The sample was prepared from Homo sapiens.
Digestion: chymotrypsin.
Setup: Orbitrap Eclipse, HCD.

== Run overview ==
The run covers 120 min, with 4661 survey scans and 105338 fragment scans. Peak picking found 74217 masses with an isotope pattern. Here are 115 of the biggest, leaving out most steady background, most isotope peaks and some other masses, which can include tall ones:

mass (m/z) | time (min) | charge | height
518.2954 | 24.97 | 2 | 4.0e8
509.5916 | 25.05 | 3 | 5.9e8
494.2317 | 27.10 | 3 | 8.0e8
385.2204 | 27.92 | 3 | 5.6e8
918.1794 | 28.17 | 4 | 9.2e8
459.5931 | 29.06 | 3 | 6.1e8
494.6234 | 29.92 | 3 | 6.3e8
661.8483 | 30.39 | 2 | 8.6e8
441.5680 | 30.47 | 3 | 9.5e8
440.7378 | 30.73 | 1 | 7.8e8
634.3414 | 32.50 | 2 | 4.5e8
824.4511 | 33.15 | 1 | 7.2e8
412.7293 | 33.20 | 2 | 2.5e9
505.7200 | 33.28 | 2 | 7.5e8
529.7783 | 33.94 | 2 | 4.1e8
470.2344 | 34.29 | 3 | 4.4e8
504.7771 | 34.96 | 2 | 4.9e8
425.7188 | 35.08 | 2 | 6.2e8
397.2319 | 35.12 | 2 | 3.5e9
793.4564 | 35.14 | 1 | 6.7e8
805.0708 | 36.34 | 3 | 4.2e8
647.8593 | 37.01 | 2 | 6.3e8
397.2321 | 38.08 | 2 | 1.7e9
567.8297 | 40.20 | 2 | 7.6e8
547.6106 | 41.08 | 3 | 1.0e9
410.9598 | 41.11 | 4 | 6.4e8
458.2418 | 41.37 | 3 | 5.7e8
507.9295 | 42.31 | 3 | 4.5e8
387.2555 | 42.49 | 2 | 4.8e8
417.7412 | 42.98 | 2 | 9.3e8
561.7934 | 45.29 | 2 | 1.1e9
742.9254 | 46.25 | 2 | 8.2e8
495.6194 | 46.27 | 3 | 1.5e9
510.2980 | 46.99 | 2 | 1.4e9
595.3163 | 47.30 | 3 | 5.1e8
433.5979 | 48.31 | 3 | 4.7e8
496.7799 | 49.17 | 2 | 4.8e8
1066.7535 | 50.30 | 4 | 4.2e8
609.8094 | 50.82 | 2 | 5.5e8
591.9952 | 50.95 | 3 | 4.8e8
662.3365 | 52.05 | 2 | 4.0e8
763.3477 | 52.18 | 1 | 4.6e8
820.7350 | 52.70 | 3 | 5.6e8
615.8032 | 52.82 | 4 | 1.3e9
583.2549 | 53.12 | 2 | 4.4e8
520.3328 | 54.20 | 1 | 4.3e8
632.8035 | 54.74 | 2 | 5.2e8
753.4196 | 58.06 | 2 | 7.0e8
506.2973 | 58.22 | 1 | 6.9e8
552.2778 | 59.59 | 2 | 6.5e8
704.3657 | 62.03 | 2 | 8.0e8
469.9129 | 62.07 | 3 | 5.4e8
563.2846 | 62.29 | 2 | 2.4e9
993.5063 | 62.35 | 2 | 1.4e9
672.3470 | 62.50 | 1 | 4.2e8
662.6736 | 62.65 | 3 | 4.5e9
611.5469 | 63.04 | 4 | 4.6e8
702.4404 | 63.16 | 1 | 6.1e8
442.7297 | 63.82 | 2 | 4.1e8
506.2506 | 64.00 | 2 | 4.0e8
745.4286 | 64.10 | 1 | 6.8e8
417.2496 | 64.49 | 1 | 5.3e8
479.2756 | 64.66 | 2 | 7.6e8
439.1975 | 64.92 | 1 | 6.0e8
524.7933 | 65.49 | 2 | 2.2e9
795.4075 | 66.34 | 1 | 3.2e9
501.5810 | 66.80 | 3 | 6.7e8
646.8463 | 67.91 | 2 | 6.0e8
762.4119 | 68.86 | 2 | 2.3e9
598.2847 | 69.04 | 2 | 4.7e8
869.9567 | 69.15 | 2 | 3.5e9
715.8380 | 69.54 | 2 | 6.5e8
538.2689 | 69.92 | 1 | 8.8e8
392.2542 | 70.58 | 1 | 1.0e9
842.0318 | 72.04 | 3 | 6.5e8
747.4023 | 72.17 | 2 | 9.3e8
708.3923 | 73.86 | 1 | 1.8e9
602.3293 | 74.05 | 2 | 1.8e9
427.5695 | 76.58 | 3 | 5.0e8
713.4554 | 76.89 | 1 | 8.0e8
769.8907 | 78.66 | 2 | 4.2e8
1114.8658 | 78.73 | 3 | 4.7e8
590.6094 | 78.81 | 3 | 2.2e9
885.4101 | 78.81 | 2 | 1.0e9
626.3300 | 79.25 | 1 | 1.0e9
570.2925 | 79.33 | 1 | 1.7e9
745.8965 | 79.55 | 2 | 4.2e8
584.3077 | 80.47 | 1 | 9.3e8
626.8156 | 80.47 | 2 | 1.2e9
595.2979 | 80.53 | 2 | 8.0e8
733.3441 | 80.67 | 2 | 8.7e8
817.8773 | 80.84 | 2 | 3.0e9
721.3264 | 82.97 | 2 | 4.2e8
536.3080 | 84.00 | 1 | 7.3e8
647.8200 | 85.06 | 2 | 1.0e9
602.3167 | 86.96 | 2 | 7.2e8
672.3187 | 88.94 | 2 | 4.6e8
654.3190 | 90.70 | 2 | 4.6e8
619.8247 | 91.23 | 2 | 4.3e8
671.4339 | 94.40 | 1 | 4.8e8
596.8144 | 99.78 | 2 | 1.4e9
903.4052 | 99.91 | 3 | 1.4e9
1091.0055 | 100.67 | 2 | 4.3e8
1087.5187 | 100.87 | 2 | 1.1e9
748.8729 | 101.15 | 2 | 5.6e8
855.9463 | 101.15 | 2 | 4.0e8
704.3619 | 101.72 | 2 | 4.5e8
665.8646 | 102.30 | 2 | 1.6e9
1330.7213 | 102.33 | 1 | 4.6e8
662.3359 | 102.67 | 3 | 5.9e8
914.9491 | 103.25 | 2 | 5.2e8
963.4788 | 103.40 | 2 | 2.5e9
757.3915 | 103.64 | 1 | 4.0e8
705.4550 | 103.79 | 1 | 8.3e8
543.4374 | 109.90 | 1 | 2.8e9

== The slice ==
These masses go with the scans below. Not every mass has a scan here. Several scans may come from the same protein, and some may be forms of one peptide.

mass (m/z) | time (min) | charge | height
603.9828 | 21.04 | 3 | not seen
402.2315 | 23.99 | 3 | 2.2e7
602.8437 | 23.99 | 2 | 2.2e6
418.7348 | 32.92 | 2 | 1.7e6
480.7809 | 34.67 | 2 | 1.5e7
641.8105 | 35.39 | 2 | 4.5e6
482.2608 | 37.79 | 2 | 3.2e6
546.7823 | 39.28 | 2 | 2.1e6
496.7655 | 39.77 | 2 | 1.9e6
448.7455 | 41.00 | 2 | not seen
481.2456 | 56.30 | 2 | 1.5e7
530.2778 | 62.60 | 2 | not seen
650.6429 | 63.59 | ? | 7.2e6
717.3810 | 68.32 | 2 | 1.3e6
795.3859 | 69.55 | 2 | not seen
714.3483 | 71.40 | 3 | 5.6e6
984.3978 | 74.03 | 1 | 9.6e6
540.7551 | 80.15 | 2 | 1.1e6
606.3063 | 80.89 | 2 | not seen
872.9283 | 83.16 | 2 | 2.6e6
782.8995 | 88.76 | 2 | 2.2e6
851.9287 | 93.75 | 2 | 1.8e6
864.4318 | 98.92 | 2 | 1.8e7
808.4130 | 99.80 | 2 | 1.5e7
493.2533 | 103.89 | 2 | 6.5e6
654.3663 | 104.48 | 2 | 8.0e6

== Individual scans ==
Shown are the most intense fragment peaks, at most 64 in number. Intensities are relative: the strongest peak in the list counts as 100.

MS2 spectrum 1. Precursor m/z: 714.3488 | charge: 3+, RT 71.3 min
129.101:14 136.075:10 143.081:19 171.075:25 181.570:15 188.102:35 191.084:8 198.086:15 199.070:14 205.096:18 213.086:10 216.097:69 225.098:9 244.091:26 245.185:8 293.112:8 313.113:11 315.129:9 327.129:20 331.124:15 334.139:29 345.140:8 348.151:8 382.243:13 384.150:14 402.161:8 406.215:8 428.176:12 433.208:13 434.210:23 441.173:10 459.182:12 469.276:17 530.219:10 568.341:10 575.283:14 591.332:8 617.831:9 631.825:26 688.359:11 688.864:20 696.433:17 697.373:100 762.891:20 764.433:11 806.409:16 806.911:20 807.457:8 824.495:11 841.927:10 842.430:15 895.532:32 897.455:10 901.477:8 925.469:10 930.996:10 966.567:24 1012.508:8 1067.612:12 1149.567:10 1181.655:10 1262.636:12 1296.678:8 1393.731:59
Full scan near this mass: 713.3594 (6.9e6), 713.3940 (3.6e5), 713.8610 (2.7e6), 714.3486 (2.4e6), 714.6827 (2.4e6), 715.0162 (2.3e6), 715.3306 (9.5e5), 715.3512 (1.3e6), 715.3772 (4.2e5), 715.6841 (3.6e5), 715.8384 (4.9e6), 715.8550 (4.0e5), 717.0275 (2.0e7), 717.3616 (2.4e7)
Shortlist:
1) NTDQASMPDNTAAQKVSHLL: 99%
Protein: Myosin-9 (MYH9, P35579)
Assigned peaks:
internal AA	143.081
a2	188.102
b2-H2O	198.086
b2-NH3	199.070
internal PD	213.086
b2	216.097
internal SH	225.098
internal DQ	244.091
y2	245.185
b3-H2O	313.113
internal DQA	315.129
internal PDN	327.129
b3	331.124
internal TDQ	345.140
y3	382.243
internal DQAS	402.161
internal PDNT	428.176
b4-H2O	441.173
b4	459.182
y4	469.276
b5	530.219
y5	568.341
y11(2+)	591.332
y13-H2O(2+)	688.359
y13-NH3(2+)	688.864
y6	696.433
y13(2+)	697.373
y14(2+)	762.891
y15(2+)	806.409
y15(2+) 13C	806.911
y7	824.495
y16(2+)	841.927
y16(2+) 13C	842.430
y8	895.532
y9	966.567
y10	1067.612
y11	1181.655
y12	1296.678
y13	1393.731

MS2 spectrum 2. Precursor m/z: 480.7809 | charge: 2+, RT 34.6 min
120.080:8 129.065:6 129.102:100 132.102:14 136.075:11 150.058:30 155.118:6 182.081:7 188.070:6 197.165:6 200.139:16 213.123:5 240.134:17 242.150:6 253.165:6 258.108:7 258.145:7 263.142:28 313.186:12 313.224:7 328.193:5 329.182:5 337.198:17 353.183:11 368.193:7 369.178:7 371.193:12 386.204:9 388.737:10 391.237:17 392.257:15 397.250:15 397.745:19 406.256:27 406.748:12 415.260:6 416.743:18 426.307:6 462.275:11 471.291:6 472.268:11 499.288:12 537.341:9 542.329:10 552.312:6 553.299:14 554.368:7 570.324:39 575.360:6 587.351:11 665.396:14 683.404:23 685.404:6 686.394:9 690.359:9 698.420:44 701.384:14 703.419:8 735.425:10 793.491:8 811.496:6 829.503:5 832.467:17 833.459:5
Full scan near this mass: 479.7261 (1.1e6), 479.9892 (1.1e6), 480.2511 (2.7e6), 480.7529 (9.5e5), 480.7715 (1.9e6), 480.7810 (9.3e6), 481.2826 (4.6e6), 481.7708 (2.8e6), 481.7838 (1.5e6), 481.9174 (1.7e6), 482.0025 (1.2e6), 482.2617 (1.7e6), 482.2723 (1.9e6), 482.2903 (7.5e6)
Shortlist:
1) KEQLAKLM: 99%
Protein: Myosin-9 (MYH9, P35579)
Assigned peaks:
y1	150.058
internal AK	200.139
b2-H2O	240.134
internal QL	242.150
internal EQ	258.108
b2	258.145
y2	263.142
internal QLA	313.186
internal LAK	313.224
internal EQL-H2O	353.183
b3-H2O	368.193
b3-NH3	369.178
internal EQL	371.193
b3	386.204
y3	391.237
b7-H2O(2+)	397.250
b7-NH3(2+)	397.745
b7(2+)	406.256
internal LAKL	426.307
y4	462.275
a4	471.291
p-NH3(2+)	472.268
b4	499.288
a5	542.329
b5-H2O	552.312
b5-NH3	553.299
b5	570.324
y5	575.360
y6-NH3	686.394
b6	698.420
y6	703.419
b7-H2O	793.491
b7	811.496
y7	832.467

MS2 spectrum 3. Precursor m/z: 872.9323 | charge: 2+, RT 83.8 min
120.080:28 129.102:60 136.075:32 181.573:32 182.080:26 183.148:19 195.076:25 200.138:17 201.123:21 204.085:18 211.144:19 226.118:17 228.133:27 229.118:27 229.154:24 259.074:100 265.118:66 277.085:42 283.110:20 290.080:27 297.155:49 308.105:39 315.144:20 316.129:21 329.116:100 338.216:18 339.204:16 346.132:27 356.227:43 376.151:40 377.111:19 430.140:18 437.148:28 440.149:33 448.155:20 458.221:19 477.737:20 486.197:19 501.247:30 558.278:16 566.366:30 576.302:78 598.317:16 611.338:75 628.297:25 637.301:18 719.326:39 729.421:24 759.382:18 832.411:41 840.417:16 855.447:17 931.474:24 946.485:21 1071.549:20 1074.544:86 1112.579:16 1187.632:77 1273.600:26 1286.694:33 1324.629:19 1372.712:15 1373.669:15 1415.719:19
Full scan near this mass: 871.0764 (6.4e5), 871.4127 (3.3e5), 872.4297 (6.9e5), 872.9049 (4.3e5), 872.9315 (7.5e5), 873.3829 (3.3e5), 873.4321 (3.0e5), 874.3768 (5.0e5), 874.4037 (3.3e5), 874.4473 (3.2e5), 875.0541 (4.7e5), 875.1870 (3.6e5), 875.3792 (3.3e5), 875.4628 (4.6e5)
Shortlist:
1) KNLPIYSEEIVEM[Oxidation]Y at M+1: 99%
Protein: Myosin-9 (MYH9, P35579)
Assigned peaks:
imm. Y	136.075
y1	182.080
b2-NH3	226.118
y2-CH4SO	265.118
y2	329.116
b3-H2O	338.216
b3-NH3	339.204
b3	356.227
internal VEM[Oxidation]	376.151
y3-H2O	440.149
b5	566.366
internal PIYSEE	719.326
b6	729.421
b9	1074.544
b10	1187.632
b11	1286.694
y11-CH4SO	1324.629

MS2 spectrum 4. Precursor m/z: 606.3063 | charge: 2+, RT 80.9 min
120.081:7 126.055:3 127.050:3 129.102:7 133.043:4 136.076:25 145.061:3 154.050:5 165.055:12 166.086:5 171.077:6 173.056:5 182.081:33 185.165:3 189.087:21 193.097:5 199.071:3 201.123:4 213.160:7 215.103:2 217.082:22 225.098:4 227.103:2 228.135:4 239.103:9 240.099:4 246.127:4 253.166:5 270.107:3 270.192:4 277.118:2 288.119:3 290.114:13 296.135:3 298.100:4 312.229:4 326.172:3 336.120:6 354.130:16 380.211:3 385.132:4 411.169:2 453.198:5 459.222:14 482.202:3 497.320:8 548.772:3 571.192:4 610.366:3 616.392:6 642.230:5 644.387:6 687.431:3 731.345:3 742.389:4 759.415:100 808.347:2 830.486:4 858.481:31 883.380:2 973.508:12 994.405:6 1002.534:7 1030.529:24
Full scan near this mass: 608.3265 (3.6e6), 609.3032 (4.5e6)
Shortlist:
1) IRINFDVN[Deamidated]GY: 99%
Protein: Myosin-9 (MYH9, P35579)
Assigned peaks:
imm. F	120.081
imm. Y	136.076
internal N[Deamidated]G-CO	145.061
internal N[Deamidated]G	173.056
y1	182.081
internal DV	215.103
internal IN	228.135
y2	239.103
b2-NH3	253.166
b2	270.192
y3-H2O	336.120
y3	354.130
b6(2+)	380.211
y4	453.198
b4	497.320
a5	616.392
b5	644.387
b6-NH3	742.389
b6	759.415
a7	830.486
b7	858.481
b8	973.508
a9	1002.534
b9	1030.529

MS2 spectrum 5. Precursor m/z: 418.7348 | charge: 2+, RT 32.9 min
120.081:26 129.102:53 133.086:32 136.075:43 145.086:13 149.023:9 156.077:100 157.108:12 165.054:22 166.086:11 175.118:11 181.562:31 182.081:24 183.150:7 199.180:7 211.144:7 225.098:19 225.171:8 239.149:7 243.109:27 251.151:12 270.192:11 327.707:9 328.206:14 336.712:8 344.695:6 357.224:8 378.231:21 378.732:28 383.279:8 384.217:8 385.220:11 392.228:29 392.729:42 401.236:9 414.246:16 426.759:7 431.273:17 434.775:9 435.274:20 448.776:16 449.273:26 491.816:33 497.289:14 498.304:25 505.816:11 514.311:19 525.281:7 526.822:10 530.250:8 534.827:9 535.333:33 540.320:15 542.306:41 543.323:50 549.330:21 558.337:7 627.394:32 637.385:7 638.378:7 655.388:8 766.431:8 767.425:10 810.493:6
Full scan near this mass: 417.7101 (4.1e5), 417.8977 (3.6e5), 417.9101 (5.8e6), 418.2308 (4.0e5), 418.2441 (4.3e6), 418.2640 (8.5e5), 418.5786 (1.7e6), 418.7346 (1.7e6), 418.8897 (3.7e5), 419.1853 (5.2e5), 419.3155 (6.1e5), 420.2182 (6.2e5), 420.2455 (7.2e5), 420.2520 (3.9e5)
Shortlist:
1) RTVGQLY: 65%
Protein: Myosin-9 (MYH9, P35579) (or a close relative), if the peptide is right
Assigned peaks:
imm. Y	136.075
y1	182.081
b3	357.224
b4	414.246
a5	514.311
b5-NH3	525.281
b5	542.306
a6	627.394
b6-H2O	637.385
b6	655.388

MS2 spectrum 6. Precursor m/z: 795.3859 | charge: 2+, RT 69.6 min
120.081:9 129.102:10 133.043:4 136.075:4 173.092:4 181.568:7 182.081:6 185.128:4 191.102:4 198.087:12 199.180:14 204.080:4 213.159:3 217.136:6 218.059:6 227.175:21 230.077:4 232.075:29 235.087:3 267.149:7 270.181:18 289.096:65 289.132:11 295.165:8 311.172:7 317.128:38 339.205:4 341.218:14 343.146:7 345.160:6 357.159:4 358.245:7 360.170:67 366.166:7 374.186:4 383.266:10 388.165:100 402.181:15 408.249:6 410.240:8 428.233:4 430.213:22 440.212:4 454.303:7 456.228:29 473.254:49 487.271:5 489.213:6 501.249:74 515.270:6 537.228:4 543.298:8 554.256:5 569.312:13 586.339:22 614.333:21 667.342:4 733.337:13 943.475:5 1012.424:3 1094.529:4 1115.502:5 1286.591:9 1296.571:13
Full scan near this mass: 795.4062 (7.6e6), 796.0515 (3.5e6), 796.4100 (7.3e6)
Shortlist:
1) LMKNMDPLNDNIAT: 70%
Protein: Myosin-9 (MYH9, P35579), if the peptide is right
Assigned peaks:
y2-H2O	173.092
y2	191.102
a2	217.136
b4	487.271
b6	733.337
b8	943.475
b11	1286.591

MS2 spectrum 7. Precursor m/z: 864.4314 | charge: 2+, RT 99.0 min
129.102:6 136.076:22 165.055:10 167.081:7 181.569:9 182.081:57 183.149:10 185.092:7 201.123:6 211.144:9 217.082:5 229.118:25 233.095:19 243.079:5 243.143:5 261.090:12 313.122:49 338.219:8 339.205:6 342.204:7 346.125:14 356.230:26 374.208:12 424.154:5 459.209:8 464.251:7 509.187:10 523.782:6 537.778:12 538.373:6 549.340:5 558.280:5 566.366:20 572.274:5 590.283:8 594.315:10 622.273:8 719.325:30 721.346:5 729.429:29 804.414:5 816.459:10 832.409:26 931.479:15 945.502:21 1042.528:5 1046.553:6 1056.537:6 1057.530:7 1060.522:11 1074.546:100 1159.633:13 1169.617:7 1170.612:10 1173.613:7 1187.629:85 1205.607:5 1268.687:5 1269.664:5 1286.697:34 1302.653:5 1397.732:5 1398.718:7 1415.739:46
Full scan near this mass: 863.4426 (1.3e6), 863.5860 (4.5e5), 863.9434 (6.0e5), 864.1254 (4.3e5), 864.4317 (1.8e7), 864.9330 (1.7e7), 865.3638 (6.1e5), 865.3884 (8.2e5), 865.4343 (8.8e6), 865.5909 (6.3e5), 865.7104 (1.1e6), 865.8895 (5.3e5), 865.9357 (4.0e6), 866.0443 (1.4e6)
Shortlist:
1) KNLPIYSEEIVEMY: 99%
Protein: Myosin-9 (MYH9, P35579)
Assigned peaks:
imm. Y	136.076
y1	182.081
internal LP-CO	183.149
internal VE-CO	201.123
internal LP	211.144
internal SE	217.082
internal VE	229.118
internal EM-CO	233.095
internal EM-H2O	243.079
b2	243.143
internal EM	261.090
y2	313.122
b3-H2O	338.219
b3-NH3	339.205
internal EIV	342.204
internal SEE	346.125
b3	356.230
internal PIY	374.208
y3-H2O	424.154
internal SEEI	459.209
b8-H2O(2+)	464.251
internal YSEE	509.187
b9(2+)	537.778
a5	538.373
b5-NH3	549.340
b5	566.366
internal PIYSE	590.283
b10(2+)	594.315
internal PIYSEE	719.325
b6	729.429
b7	816.459
b8	945.502
a9	1046.553
b9-H2O	1056.537
b9	1074.546
a10	1159.633
b10-H2O	1169.617
b10-NH3	1170.612
b10	1187.629
b11-H2O	1268.687
b11-NH3	1269.664
b11	1286.697
b12-H2O	1397.732
b12-NH3	1398.718
b12	1415.739

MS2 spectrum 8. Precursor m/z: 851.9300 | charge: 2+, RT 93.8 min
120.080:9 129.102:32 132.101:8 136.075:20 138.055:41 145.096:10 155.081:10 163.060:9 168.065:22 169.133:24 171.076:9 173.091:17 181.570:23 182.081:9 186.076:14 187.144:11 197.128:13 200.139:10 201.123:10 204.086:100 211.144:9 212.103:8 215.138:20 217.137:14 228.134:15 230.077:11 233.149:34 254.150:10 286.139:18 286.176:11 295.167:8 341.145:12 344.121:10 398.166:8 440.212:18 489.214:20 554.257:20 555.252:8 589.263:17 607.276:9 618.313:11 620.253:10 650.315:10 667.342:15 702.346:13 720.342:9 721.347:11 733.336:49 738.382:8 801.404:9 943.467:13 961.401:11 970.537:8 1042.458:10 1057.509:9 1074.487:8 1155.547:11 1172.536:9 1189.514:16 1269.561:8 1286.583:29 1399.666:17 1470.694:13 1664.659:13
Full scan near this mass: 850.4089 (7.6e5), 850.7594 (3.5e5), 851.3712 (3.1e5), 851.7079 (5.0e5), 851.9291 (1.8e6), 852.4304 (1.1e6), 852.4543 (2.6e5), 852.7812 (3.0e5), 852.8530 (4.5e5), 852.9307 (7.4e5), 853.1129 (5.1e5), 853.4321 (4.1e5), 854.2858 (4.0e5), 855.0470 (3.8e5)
Shortlist:
1) LMKNMDPLNDNIATL: 99%
Protein: Myosin-9 (MYH9, P35579)
Assigned peaks:
y1	132.101
y2-H2O	215.138
a2	217.137
y2	233.149
y3-H2O	286.176
internal NDN	344.121
internal DPLN	440.212
internal KNMD	489.214
internal PLNDN	554.257
b5	618.313
internal PLNDNI	667.342
y13-NH3(2+)	721.347
b6	733.336
b8	943.467
b9	1057.509
b10	1172.536
b11-NH3	1269.561
b11	1286.583
b12	1399.666
b13	1470.694

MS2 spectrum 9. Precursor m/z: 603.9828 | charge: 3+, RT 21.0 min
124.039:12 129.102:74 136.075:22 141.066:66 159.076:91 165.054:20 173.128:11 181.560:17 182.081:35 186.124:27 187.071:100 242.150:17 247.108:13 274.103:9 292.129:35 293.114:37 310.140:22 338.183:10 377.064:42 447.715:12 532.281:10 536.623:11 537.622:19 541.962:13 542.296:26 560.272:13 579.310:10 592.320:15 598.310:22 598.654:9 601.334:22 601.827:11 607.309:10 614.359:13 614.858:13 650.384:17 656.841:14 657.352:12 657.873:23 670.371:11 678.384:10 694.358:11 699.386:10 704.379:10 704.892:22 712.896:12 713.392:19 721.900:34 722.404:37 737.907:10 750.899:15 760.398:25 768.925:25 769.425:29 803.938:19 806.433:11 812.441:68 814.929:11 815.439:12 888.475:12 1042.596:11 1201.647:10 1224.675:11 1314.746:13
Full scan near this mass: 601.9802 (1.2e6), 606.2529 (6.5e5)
Shortlist:
1) GESGAGKTENTKKVIQY: 90%
Protein: Myosin-9 (MYH9, P35579) (or a close relative)
Assigned peaks:
imm. Y	136.075
a2	159.076
y1	182.081
b2	187.071
b3	274.103
y2-H2O	292.129
y2-NH3	293.114
y2	310.140
y15(3+)	541.962
p-NH3(3+)	598.310
y5	650.384
b14(2+)	694.358
y12(2+)	704.892
b15(2+)	750.899
y14-NH3(2+)	760.398
y14(2+)	768.925
y14(2+) 13C	769.425
y15-NH3(2+)	803.938
b16-NH3(2+)	806.433
y15(2+)	812.441
b16(2+)	814.929

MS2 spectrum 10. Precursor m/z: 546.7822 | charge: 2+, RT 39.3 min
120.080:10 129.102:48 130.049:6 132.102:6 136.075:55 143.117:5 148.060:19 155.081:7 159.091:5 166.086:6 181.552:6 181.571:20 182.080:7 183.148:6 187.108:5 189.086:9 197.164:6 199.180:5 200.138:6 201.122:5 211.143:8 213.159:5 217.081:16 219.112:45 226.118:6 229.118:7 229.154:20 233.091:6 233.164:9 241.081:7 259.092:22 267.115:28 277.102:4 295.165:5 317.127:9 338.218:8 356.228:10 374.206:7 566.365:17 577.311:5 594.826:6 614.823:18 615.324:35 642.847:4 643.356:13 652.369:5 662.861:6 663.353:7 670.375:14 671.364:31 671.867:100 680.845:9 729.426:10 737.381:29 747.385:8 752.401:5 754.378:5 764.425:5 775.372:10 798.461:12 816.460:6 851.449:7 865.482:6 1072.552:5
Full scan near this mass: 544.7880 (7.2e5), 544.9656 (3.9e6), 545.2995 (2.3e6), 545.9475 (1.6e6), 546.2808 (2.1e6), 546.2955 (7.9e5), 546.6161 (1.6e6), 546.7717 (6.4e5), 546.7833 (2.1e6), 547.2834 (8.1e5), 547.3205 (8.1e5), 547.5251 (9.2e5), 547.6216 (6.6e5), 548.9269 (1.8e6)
Against scan 7, the neutral mass is about 635.30 Da lighter. Recurring here: scan 7's b3, b5, b6 and b7.
Shortlist:
1) KNLPIYSEE: 99%
Protein: Myosin-9 (MYH9, P35579)
Assigned peaks:
y1-H2O	130.049
imm. Y	136.075
y1	148.060
b2-NH3	226.118
y2-H2O	259.092
y2	277.102
b3-H2O	338.218
b3	356.228
internal PIY	374.206
b5	566.365
b6	729.426
b7	816.460

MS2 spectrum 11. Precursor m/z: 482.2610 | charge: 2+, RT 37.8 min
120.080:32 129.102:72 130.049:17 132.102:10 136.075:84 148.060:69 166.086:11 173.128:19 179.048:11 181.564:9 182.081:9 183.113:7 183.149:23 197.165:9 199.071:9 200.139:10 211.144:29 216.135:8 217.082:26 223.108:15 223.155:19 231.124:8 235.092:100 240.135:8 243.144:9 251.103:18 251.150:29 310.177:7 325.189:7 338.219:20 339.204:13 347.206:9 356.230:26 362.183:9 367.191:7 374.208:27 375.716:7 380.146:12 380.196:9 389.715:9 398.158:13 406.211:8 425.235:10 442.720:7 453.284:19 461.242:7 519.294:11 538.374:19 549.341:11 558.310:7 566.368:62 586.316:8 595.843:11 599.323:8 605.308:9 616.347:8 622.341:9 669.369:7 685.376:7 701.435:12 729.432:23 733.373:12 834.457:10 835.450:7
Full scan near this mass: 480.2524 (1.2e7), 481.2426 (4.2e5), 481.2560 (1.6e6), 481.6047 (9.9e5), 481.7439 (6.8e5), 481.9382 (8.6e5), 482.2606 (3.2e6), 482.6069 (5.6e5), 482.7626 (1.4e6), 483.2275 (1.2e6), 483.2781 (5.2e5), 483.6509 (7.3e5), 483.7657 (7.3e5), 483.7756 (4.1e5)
Relative to scan 10, the neutral mass is about 129.04 Da lighter. Recurring here: scan 10's b3, b5, b6 and y1.
Shortlist:
1) KNLPIYSE: 99%
Protein: Myosin-9 (MYH9, P35579) (or a close relative)
Assigned peaks:
y1-H2O	130.049
imm. Y	136.075
y1	148.060
internal LP-CO	183.149
internal LP	211.144
y2-H2O	217.082
internal YS-CO	223.108
y2	235.092
b2	243.144
internal YS	251.103
internal NLP	325.189
b3-H2O	338.219
b3-NH3	339.204
b3	356.230
internal PIY	374.208
y3-H2O	380.146
y3	398.158
b4	453.284
internal PIYS	461.242
a5	538.374
b5-NH3	549.341
b5	566.368
a6	701.435
b6	729.432

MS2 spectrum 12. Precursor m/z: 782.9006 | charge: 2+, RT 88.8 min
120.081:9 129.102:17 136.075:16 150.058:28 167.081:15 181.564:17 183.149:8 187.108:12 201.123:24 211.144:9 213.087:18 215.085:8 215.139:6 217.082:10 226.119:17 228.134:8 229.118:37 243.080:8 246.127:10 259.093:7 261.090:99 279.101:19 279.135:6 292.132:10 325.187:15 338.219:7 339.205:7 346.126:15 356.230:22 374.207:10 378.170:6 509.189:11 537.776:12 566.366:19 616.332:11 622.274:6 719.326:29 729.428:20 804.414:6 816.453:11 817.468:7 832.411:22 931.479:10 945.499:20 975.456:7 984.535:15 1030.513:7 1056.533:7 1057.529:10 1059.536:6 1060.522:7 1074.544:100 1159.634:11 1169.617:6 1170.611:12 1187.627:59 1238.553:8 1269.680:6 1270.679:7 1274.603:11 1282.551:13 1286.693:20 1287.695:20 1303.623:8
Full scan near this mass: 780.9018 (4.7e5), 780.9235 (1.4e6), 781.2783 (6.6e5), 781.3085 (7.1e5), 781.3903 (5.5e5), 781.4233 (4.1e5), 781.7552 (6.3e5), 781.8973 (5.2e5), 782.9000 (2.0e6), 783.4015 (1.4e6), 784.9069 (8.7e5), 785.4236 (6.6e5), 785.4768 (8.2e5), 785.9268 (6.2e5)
Compared with scan 7, the neutral mass is about 163.06 Da lighter. Shared peaks include scan 7's b5, b6, b7, b8, b9, b9(2+), b10 and b11. Moved by the same mass: that scan's y2 to 150.058 (y1 here).
Shortlist:
1) KNLPIYSEEIVEM: 99%
Protein: Myosin-9 (MYH9, P35579)
Assigned peaks:
imm. Y	136.075
y1	150.058
internal LP-CO	183.149
internal VE-CO	201.123
internal LP	211.144
internal SE	217.082
b2-NH3	226.119
internal NL	228.134
internal VE	229.118
internal EE	259.093
y2-H2O	261.090
y2	279.101
internal NLP	325.187
b3-H2O	338.219
b3-NH3	339.205
internal SEE	346.126
b3	356.230
internal PIY	374.207
y3	378.170
internal YSEE	509.189
b9(2+)	537.776
b5	566.366
internal PIYSEE	719.326
b6	729.428
b7	816.453
b8	945.499
b9-H2O	1056.533
b9	1074.544
a10	1159.634
b10-H2O	1169.617
b10-NH3	1170.611
b10	1187.627
b11-NH3	1269.680
b11-NH3 13C	1270.679
b11	1286.693
b11 13C	1287.695

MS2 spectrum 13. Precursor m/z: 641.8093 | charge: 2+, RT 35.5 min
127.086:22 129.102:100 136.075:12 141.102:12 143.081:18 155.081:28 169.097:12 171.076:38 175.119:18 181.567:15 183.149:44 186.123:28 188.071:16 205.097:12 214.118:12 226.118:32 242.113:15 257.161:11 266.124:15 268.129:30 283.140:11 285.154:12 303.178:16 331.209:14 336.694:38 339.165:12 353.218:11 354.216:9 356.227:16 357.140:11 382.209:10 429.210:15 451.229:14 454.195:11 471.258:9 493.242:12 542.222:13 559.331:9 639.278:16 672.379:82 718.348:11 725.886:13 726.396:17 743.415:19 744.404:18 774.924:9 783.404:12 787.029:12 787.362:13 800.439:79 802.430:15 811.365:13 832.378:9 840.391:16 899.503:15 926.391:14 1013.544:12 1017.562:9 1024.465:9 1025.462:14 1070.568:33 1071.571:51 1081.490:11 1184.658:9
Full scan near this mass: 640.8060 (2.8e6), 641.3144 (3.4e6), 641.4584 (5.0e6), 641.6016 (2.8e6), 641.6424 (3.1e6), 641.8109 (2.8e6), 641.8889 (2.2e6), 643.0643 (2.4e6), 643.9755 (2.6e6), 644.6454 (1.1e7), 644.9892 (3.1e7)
Shortlist:
1) AGKVDYKADEW at M+1: 70%
Protein: Myosin-9 (MYH9, P35579) (or a close relative), if the peptide is right
Assigned peaks:
imm. Y	136.075
y1	205.097
b3	257.161
b4	356.227
b5	471.258
b7-H2O	744.404
y6	811.365
y7	926.391
y8	1025.462

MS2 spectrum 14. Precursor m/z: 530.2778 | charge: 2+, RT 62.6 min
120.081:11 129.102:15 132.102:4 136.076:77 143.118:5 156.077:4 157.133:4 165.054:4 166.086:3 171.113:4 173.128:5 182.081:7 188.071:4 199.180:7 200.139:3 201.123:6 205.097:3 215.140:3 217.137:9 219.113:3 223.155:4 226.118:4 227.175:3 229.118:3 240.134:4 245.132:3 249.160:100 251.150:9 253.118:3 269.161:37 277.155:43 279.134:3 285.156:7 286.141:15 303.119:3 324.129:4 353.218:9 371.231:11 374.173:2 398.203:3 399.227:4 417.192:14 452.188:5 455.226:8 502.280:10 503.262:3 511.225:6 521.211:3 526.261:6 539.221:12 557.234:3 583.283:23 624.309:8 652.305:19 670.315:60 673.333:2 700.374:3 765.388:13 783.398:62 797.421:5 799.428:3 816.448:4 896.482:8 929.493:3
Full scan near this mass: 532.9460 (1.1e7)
Shortlist:
1) YLLSGAGEHL: 99%
Protein: Myosin-9 (MYH9, P35579)
Assigned peaks:
y1	132.102
imm. Y	136.076
internal LS-CO	173.128
internal LL-CO	199.180
internal LS	201.123
internal LL	227.175
a2	249.160
y2-H2O	251.150
y2	269.161
b2	277.155
internal GEH	324.129
internal LLSG	371.231
y3	398.203
y4	455.226
y5	526.261
y6	583.283
y7-H2O	652.305
y7	670.315
y8-H2O	765.388
y8	783.398
y9	896.482

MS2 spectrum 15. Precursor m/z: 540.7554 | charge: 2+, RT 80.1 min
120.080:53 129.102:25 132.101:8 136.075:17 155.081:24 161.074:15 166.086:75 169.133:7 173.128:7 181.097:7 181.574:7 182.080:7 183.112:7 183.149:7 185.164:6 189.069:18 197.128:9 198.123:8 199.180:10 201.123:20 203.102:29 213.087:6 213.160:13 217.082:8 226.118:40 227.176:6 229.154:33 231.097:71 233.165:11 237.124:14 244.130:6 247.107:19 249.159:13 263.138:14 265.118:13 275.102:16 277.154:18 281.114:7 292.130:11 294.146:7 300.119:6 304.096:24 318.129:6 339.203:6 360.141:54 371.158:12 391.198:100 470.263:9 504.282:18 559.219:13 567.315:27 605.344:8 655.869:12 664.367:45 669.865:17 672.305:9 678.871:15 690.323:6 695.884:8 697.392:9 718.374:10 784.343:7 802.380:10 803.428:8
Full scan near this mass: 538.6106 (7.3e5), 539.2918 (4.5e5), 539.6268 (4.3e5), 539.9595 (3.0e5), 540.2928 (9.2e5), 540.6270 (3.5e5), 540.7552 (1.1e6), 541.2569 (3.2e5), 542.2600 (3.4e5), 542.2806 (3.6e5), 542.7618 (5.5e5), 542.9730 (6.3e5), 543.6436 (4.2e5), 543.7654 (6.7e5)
Shortlist:
1) GMSETALPGAF: 98%
Protein: Myosin-9 (MYH9, P35579)
Assigned peaks:
imm. F	120.080
a2	161.074
y1	166.086
b2	189.069
internal PGA	226.118
y2	237.124
y3	294.146
internal SET-H2O	300.119
internal SET	318.129
internal ALPG	339.203
y4	391.198
y5	504.282
b6-H2O	559.219
b7-H2O	672.305

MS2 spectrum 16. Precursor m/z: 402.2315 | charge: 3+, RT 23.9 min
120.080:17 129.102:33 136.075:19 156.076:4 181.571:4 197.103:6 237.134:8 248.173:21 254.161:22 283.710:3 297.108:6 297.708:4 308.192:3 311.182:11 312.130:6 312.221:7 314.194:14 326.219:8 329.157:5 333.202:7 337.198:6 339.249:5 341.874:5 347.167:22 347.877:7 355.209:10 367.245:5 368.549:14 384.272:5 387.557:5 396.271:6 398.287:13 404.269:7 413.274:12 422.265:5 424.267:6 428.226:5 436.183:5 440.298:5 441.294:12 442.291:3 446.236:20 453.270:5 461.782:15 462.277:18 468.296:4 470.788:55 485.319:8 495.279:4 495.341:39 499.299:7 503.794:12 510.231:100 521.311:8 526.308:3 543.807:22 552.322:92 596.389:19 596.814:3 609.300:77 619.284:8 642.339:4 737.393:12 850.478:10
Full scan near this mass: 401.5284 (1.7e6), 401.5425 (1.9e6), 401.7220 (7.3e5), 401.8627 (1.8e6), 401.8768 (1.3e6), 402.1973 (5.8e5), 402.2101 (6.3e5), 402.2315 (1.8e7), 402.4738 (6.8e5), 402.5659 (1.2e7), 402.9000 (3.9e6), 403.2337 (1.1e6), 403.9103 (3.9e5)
Shortlist:
1) TPRIKVGRDY: 99%
Protein: Myosin-9 (MYH9, P35579) (or a close relative)
Assigned peaks:
imm. Y	136.075
internal PR	254.161
y2	297.108
internal GRD	329.157
b3-H2O	337.198
b3	355.209
internal PRI	367.245
y9(3+)	368.549
internal RIK	398.287
internal VGRD	428.226
y3-NH3	436.183
a4	440.298
internal KVGR	441.294
b4	468.296
y8-NH3(2+)	495.279
internal PRIK	495.341
y8(2+)	503.794
y4	510.231
y9-NH3(2+)	543.807
y9(2+)	552.322
b5	596.389
y5	609.300
y6	737.393
y7	850.478

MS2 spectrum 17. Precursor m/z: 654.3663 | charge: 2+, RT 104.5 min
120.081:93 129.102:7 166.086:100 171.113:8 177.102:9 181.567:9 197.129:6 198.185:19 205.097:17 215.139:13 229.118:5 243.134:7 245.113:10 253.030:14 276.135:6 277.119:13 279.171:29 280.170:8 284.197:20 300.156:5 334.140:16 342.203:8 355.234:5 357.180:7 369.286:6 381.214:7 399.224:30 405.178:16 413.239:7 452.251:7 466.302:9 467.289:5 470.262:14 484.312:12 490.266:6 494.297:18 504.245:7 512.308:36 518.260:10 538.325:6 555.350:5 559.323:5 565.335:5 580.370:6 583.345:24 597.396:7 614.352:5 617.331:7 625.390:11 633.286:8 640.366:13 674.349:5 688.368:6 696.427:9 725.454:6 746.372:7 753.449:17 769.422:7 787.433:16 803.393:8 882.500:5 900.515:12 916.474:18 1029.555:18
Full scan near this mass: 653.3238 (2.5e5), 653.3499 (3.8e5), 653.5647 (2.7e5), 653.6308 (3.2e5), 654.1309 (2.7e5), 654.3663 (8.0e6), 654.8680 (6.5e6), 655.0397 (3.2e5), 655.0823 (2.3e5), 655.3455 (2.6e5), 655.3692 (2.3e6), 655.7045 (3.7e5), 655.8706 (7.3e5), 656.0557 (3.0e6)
Shortlist:
1) IGILDIAGFEIF: 50%
2) LGILDIAGFEIF: 50%
Protein: Myosin-9 (MYH9, P35579) (or a close relative)
Assigned peaks, taking the likeliest candidate:
imm. F	120.081
y1	166.086
b2	171.113
internal GF-CO	177.102
internal GF	205.097
internal EI-CO	215.139
internal LD	229.118
internal EI	243.134
internal AGF	276.135
internal FE	277.119
y2	279.171
b3	284.197
internal DIA	300.156
internal GFE	334.140
internal ILD	342.203
internal GILD	399.224
internal AGFE	405.178
internal LDIA	413.239
a5	484.312
b5-H2O	494.297
b5	512.308
a6	597.396
b6	625.390
b7	696.427
a8	725.454
b8	753.449
b9-H2O	882.500
b9	900.515
b10	1029.555

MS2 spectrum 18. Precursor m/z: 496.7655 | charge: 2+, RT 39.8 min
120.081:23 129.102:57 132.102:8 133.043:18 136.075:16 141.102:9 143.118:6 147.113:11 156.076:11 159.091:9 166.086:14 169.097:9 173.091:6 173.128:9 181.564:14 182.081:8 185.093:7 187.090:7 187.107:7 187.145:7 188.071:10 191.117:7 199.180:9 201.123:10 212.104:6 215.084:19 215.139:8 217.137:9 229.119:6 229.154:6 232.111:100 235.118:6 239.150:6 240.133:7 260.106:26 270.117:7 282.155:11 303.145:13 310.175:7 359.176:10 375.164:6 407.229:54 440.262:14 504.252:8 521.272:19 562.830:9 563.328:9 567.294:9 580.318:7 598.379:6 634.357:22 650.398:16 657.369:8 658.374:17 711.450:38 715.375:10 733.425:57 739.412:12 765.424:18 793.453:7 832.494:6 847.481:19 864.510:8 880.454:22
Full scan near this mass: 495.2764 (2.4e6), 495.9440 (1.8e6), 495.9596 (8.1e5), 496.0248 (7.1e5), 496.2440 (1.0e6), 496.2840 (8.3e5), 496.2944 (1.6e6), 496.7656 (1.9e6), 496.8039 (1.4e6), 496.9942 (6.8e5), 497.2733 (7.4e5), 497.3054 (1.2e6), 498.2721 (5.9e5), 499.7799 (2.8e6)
Shortlist:
1) C[Carbamidomethyl]VVINPYK: 99%
Protein: Myosin-9 (MYH9, P35579) (or a close relative)
Assigned peaks:
y1-H2O	129.102
a1	133.043
imm. Y	136.075
y1	147.113
a2	232.111
b2	260.106
y2	310.175
b3	359.176
internal NPY	375.164
y3	407.229
y4	521.272
y5	634.357
y6	733.425
y7	832.494

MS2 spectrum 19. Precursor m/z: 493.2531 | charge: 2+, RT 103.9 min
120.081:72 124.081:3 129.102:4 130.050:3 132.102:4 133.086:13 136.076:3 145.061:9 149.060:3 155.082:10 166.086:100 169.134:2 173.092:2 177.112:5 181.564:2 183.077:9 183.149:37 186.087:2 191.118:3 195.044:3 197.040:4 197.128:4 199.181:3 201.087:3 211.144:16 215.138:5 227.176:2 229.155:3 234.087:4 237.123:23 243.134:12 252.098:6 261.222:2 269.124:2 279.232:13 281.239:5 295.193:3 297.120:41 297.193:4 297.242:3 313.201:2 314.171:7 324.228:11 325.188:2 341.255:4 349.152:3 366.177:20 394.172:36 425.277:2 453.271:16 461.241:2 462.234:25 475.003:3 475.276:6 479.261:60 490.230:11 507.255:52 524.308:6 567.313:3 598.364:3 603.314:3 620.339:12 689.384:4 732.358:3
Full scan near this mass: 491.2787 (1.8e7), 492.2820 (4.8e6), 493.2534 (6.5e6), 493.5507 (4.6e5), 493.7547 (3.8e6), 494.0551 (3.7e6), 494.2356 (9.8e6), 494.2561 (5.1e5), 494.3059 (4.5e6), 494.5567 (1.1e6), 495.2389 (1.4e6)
Shortlist:
1) [Gln->pyro-Glu]-QANPILEAF: 98%
Protein: Myosin-9 (MYH9, P35579) (or a close relative)
Assigned peaks:
imm. F	120.081
a2	155.082
y1	166.086
internal EA-CO	173.092
b2	183.077
internal PI-CO	183.149
internal AN	186.087
internal IL-CO	199.181
internal EA	201.087
internal PI	211.144
internal LE-CO	215.138
internal IL	227.176
y2	237.123
internal LE	243.134
a3	269.124
b3	297.120
internal LEA	314.171
internal PIL	324.228
internal NPI	325.188
a4	366.177
b4	394.172
internal PILE	453.271
y4-H2O	461.241
a5	479.261
b5-NH3	490.230
b5	507.255
internal PILEA	524.308
b6-NH3	603.314
b6	620.339
y6	689.384
b7-NH3	732.358

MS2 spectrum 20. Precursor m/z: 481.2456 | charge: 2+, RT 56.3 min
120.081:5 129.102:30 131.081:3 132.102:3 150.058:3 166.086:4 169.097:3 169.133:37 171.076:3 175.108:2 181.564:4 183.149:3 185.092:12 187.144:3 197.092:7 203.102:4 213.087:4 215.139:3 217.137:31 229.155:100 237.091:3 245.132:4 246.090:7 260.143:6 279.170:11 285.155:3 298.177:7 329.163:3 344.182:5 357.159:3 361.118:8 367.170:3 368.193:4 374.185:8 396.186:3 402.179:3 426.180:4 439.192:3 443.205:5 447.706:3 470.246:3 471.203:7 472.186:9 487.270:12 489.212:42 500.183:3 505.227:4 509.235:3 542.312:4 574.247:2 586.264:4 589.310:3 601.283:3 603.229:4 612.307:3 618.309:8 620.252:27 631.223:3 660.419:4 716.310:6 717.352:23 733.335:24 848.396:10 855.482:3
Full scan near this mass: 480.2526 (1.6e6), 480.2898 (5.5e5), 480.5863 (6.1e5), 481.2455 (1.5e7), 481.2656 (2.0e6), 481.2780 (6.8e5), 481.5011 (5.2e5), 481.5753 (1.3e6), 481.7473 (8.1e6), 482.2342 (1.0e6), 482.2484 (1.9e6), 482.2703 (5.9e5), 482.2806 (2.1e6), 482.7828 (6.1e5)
Against scan 8, this peptide measures about 741.37 Da lighter. The peaks in common include scan 8's b5, b6 and y1.
Shortlist:
1) LMKNMDPL: 99%
Protein: Myosin-9 (MYH9, P35579) (or a close relative)
Assigned peaks:
y1	132.102
internal DP-CO	185.092
internal DP	213.087
a2	217.137
y2	229.155
b2	245.132
internal NM	246.090
internal MK	260.143
y3	344.182
internal NMD	361.118
b6(2+)	367.170
internal MKN	374.185
b4-NH3	470.246
b4	487.270
internal KNMD	489.212
internal MKNM	505.227
b5-NH3	601.283
b5	618.309
b6-NH3	716.310
y6	717.352
b6	733.335
y7	848.396

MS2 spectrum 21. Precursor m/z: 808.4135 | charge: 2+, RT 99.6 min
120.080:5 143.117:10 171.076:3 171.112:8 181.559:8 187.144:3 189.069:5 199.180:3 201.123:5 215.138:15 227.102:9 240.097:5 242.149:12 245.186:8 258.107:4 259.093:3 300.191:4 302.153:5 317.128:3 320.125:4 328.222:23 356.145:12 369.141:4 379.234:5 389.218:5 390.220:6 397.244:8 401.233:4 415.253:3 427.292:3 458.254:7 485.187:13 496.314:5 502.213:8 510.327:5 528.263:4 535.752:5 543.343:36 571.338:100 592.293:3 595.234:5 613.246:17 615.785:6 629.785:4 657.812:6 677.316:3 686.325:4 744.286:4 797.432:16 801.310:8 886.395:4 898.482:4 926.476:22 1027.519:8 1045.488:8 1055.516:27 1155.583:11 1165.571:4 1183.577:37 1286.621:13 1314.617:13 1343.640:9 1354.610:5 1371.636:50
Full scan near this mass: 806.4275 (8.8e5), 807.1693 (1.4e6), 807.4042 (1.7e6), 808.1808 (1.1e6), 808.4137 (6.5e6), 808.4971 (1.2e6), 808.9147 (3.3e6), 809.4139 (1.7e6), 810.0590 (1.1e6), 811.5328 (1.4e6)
Shortlist:
1) RIMGIPEEEQMGLL: 99%
Protein: Myosin-9 (MYH9, P35579)
Assigned peaks:
internal GI-CO	143.117
internal GI	171.112
internal MG	189.069
internal PE	227.102
internal EQ-H2O	240.097
y2	245.186
internal EQ	258.107
internal EE	259.093
internal IMG	302.153
internal QMG	317.128
internal PEE	356.145
b3	401.233
b4	458.254
internal PEEE	485.187
b9(2+)	528.263
a5	543.343
b5	571.338
b10(2+)	592.293
internal PEEEQ	613.246
b11(2+)	657.812
b12-H2O(2+)	677.316
b12(2+)	686.325
internal PEEEQM	744.286
b7	797.432
a8	898.482
b8	926.476
a9	1027.519
y9	1045.488
b9	1055.516
a10	1155.583
b10-H2O	1165.571
b10	1183.577
a11	1286.621
b11	1314.617
a12	1343.640
b12-NH3	1354.610
b12	1371.636

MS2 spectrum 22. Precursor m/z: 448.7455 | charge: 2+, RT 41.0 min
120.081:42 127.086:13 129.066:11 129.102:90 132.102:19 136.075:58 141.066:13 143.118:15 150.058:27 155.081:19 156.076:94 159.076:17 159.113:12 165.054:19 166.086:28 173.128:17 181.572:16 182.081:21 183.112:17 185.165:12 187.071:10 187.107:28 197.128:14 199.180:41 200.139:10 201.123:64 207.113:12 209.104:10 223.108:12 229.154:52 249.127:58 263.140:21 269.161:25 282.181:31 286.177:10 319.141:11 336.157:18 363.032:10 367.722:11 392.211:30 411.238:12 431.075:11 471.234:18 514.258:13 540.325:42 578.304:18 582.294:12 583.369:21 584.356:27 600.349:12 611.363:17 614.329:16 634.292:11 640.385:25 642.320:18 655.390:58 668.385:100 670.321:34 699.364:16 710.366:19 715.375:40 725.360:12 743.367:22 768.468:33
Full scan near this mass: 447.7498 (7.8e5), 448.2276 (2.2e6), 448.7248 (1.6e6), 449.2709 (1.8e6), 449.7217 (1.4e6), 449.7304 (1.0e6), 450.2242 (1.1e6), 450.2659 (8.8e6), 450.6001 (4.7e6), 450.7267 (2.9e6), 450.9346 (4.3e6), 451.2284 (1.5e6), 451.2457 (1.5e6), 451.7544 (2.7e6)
Against scan 14, the neutral mass is about 163.06 Da lighter. The peaks in common include that scan's y1, y2 and y7.
Shortlist:
1) LLSGAGEHL: 65%
2) TGGIQGPGPI: 10%
Protein: Myosin-9 (MYH9, P35579) (or a close relative), if the peptide is right
Assigned peaks, taking the likeliest candidate:
y1	132.102
a2	199.180
y2	269.161
y8(2+)	392.211
y7	670.321

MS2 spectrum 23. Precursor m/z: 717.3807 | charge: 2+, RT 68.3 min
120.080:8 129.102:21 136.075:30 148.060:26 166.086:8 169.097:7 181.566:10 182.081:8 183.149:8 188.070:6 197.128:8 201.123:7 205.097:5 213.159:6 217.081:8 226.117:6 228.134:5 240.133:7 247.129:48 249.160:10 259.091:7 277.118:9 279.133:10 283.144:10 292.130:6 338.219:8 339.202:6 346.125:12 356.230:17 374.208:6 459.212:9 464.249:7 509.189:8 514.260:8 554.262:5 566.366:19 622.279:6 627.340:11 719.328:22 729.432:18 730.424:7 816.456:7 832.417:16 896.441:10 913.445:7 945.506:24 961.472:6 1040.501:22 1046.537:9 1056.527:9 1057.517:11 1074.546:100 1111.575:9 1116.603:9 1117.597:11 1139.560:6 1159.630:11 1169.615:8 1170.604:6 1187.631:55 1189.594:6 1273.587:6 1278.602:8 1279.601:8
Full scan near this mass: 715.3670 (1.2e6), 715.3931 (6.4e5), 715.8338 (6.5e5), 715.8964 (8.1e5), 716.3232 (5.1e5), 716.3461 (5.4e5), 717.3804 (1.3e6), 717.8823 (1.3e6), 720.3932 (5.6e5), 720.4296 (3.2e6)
Relative to scan 12, the neutral mass is about 131.04 Da lighter. Recurring here: that scan's b3, b5, b6, b7, b8, b9 and b10. Shifted by that mass: that scan's y2 to 148.060 (y1 here), y3 to 247.129 (y2 here).
Shortlist:
1) KNLPIYSEEIVE: 99%
Protein: Myosin-9 (MYH9, P35579)
Assigned peaks:
imm. Y	136.075
y1	148.060
internal IV	213.159
internal SE	217.081
b2-NH3	226.117
internal NL	228.134
y2	247.129
internal EE	259.091
b3-H2O	338.219
b3-NH3	339.202
internal SEE	346.125
b3	356.230
internal PIY	374.208
internal SEEI	459.212
b8-H2O(2+)	464.249
internal YSEE	509.189
b5	566.366
internal PIYSEE	719.328
b6	729.432
b7	816.456
b8	945.506
b9-H2O	1056.527
b9-NH3	1057.517
b9	1074.546
a10	1159.630
b10-H2O	1169.615
b10-NH3	1170.604
b10	1187.631

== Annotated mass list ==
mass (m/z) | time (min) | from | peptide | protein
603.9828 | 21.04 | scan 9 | GESGAGKTENTKKVIQY | MYH9 (or a close relative)
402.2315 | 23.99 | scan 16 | TPRIKVGRDY | MYH9 (or a close relative)
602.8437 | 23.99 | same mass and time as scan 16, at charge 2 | TPRIKVGRDY | MYH9 (or a close relative)
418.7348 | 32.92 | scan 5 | RTVGQLY (uncertain) | MYH9 (or a close relative), if the peptide is right
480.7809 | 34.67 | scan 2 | KEQLAKLM | MYH9
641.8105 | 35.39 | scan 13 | AGKVDYKADEW at M+1 (uncertain) | MYH9 (or a close relative), if the peptide is right
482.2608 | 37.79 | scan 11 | KNLPIYSE | MYH9 (or a close relative)
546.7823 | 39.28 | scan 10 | KNLPIYSEE | MYH9
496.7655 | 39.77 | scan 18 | C[Carbamidomethyl]VVINPYK | MYH9 (or a close relative)
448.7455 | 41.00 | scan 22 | LLSGAGEHL (uncertain) | MYH9 (or a close relative), if the peptide is right
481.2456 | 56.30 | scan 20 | LMKNMDPL | MYH9 (or a close relative)
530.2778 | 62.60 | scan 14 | YLLSGAGEHL | MYH9
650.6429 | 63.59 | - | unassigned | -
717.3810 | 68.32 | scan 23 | KNLPIYSEEIVE | MYH9
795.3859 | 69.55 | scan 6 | LMKNMDPLNDNIAT (uncertain) | MYH9, if the peptide is right
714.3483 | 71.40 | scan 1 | NTDQASMPDNTAAQKVSHLL | MYH9
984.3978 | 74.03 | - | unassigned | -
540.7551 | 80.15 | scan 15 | GMSETALPGAF | MYH9
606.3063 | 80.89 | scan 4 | IRINFDVN[Deamidated]GY | MYH9
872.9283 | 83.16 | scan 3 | KNLPIYSEEIVEM[Oxidation]Y at M+1 | MYH9
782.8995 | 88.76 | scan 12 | KNLPIYSEEIVEM | MYH9
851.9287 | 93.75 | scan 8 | LMKNMDPLNDNIATL | MYH9
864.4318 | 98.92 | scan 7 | KNLPIYSEEIVEMY | MYH9
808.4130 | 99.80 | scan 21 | RIMGIPEEEQMGLL | MYH9
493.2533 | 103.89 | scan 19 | [Gln->pyro-Glu]-QANPILEAF | MYH9 (or a close relative)
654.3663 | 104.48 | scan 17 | IGILDIAGFEIF (I or L uncertain) | MYH9 (or a close relative)

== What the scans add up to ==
- Scans 1, 2, 3, 4, 7, 8, 9, 10, 11, 12, 14, 15, 16, 17, 18, 19, 20, 21 and 23: 18 peptides of Myosin-9 (MYH9, P35579). These scans cover residues 118-138, 174-190, 213-221, 239-248, 279-288, 327-340, 359-378, 391-400, 448-459, 585-599, 626-636 and 651-658 of its 1960 residues. 7 of the peptides could also come from a close relative. Scans 5, 6, 13 and 22 may belong here too.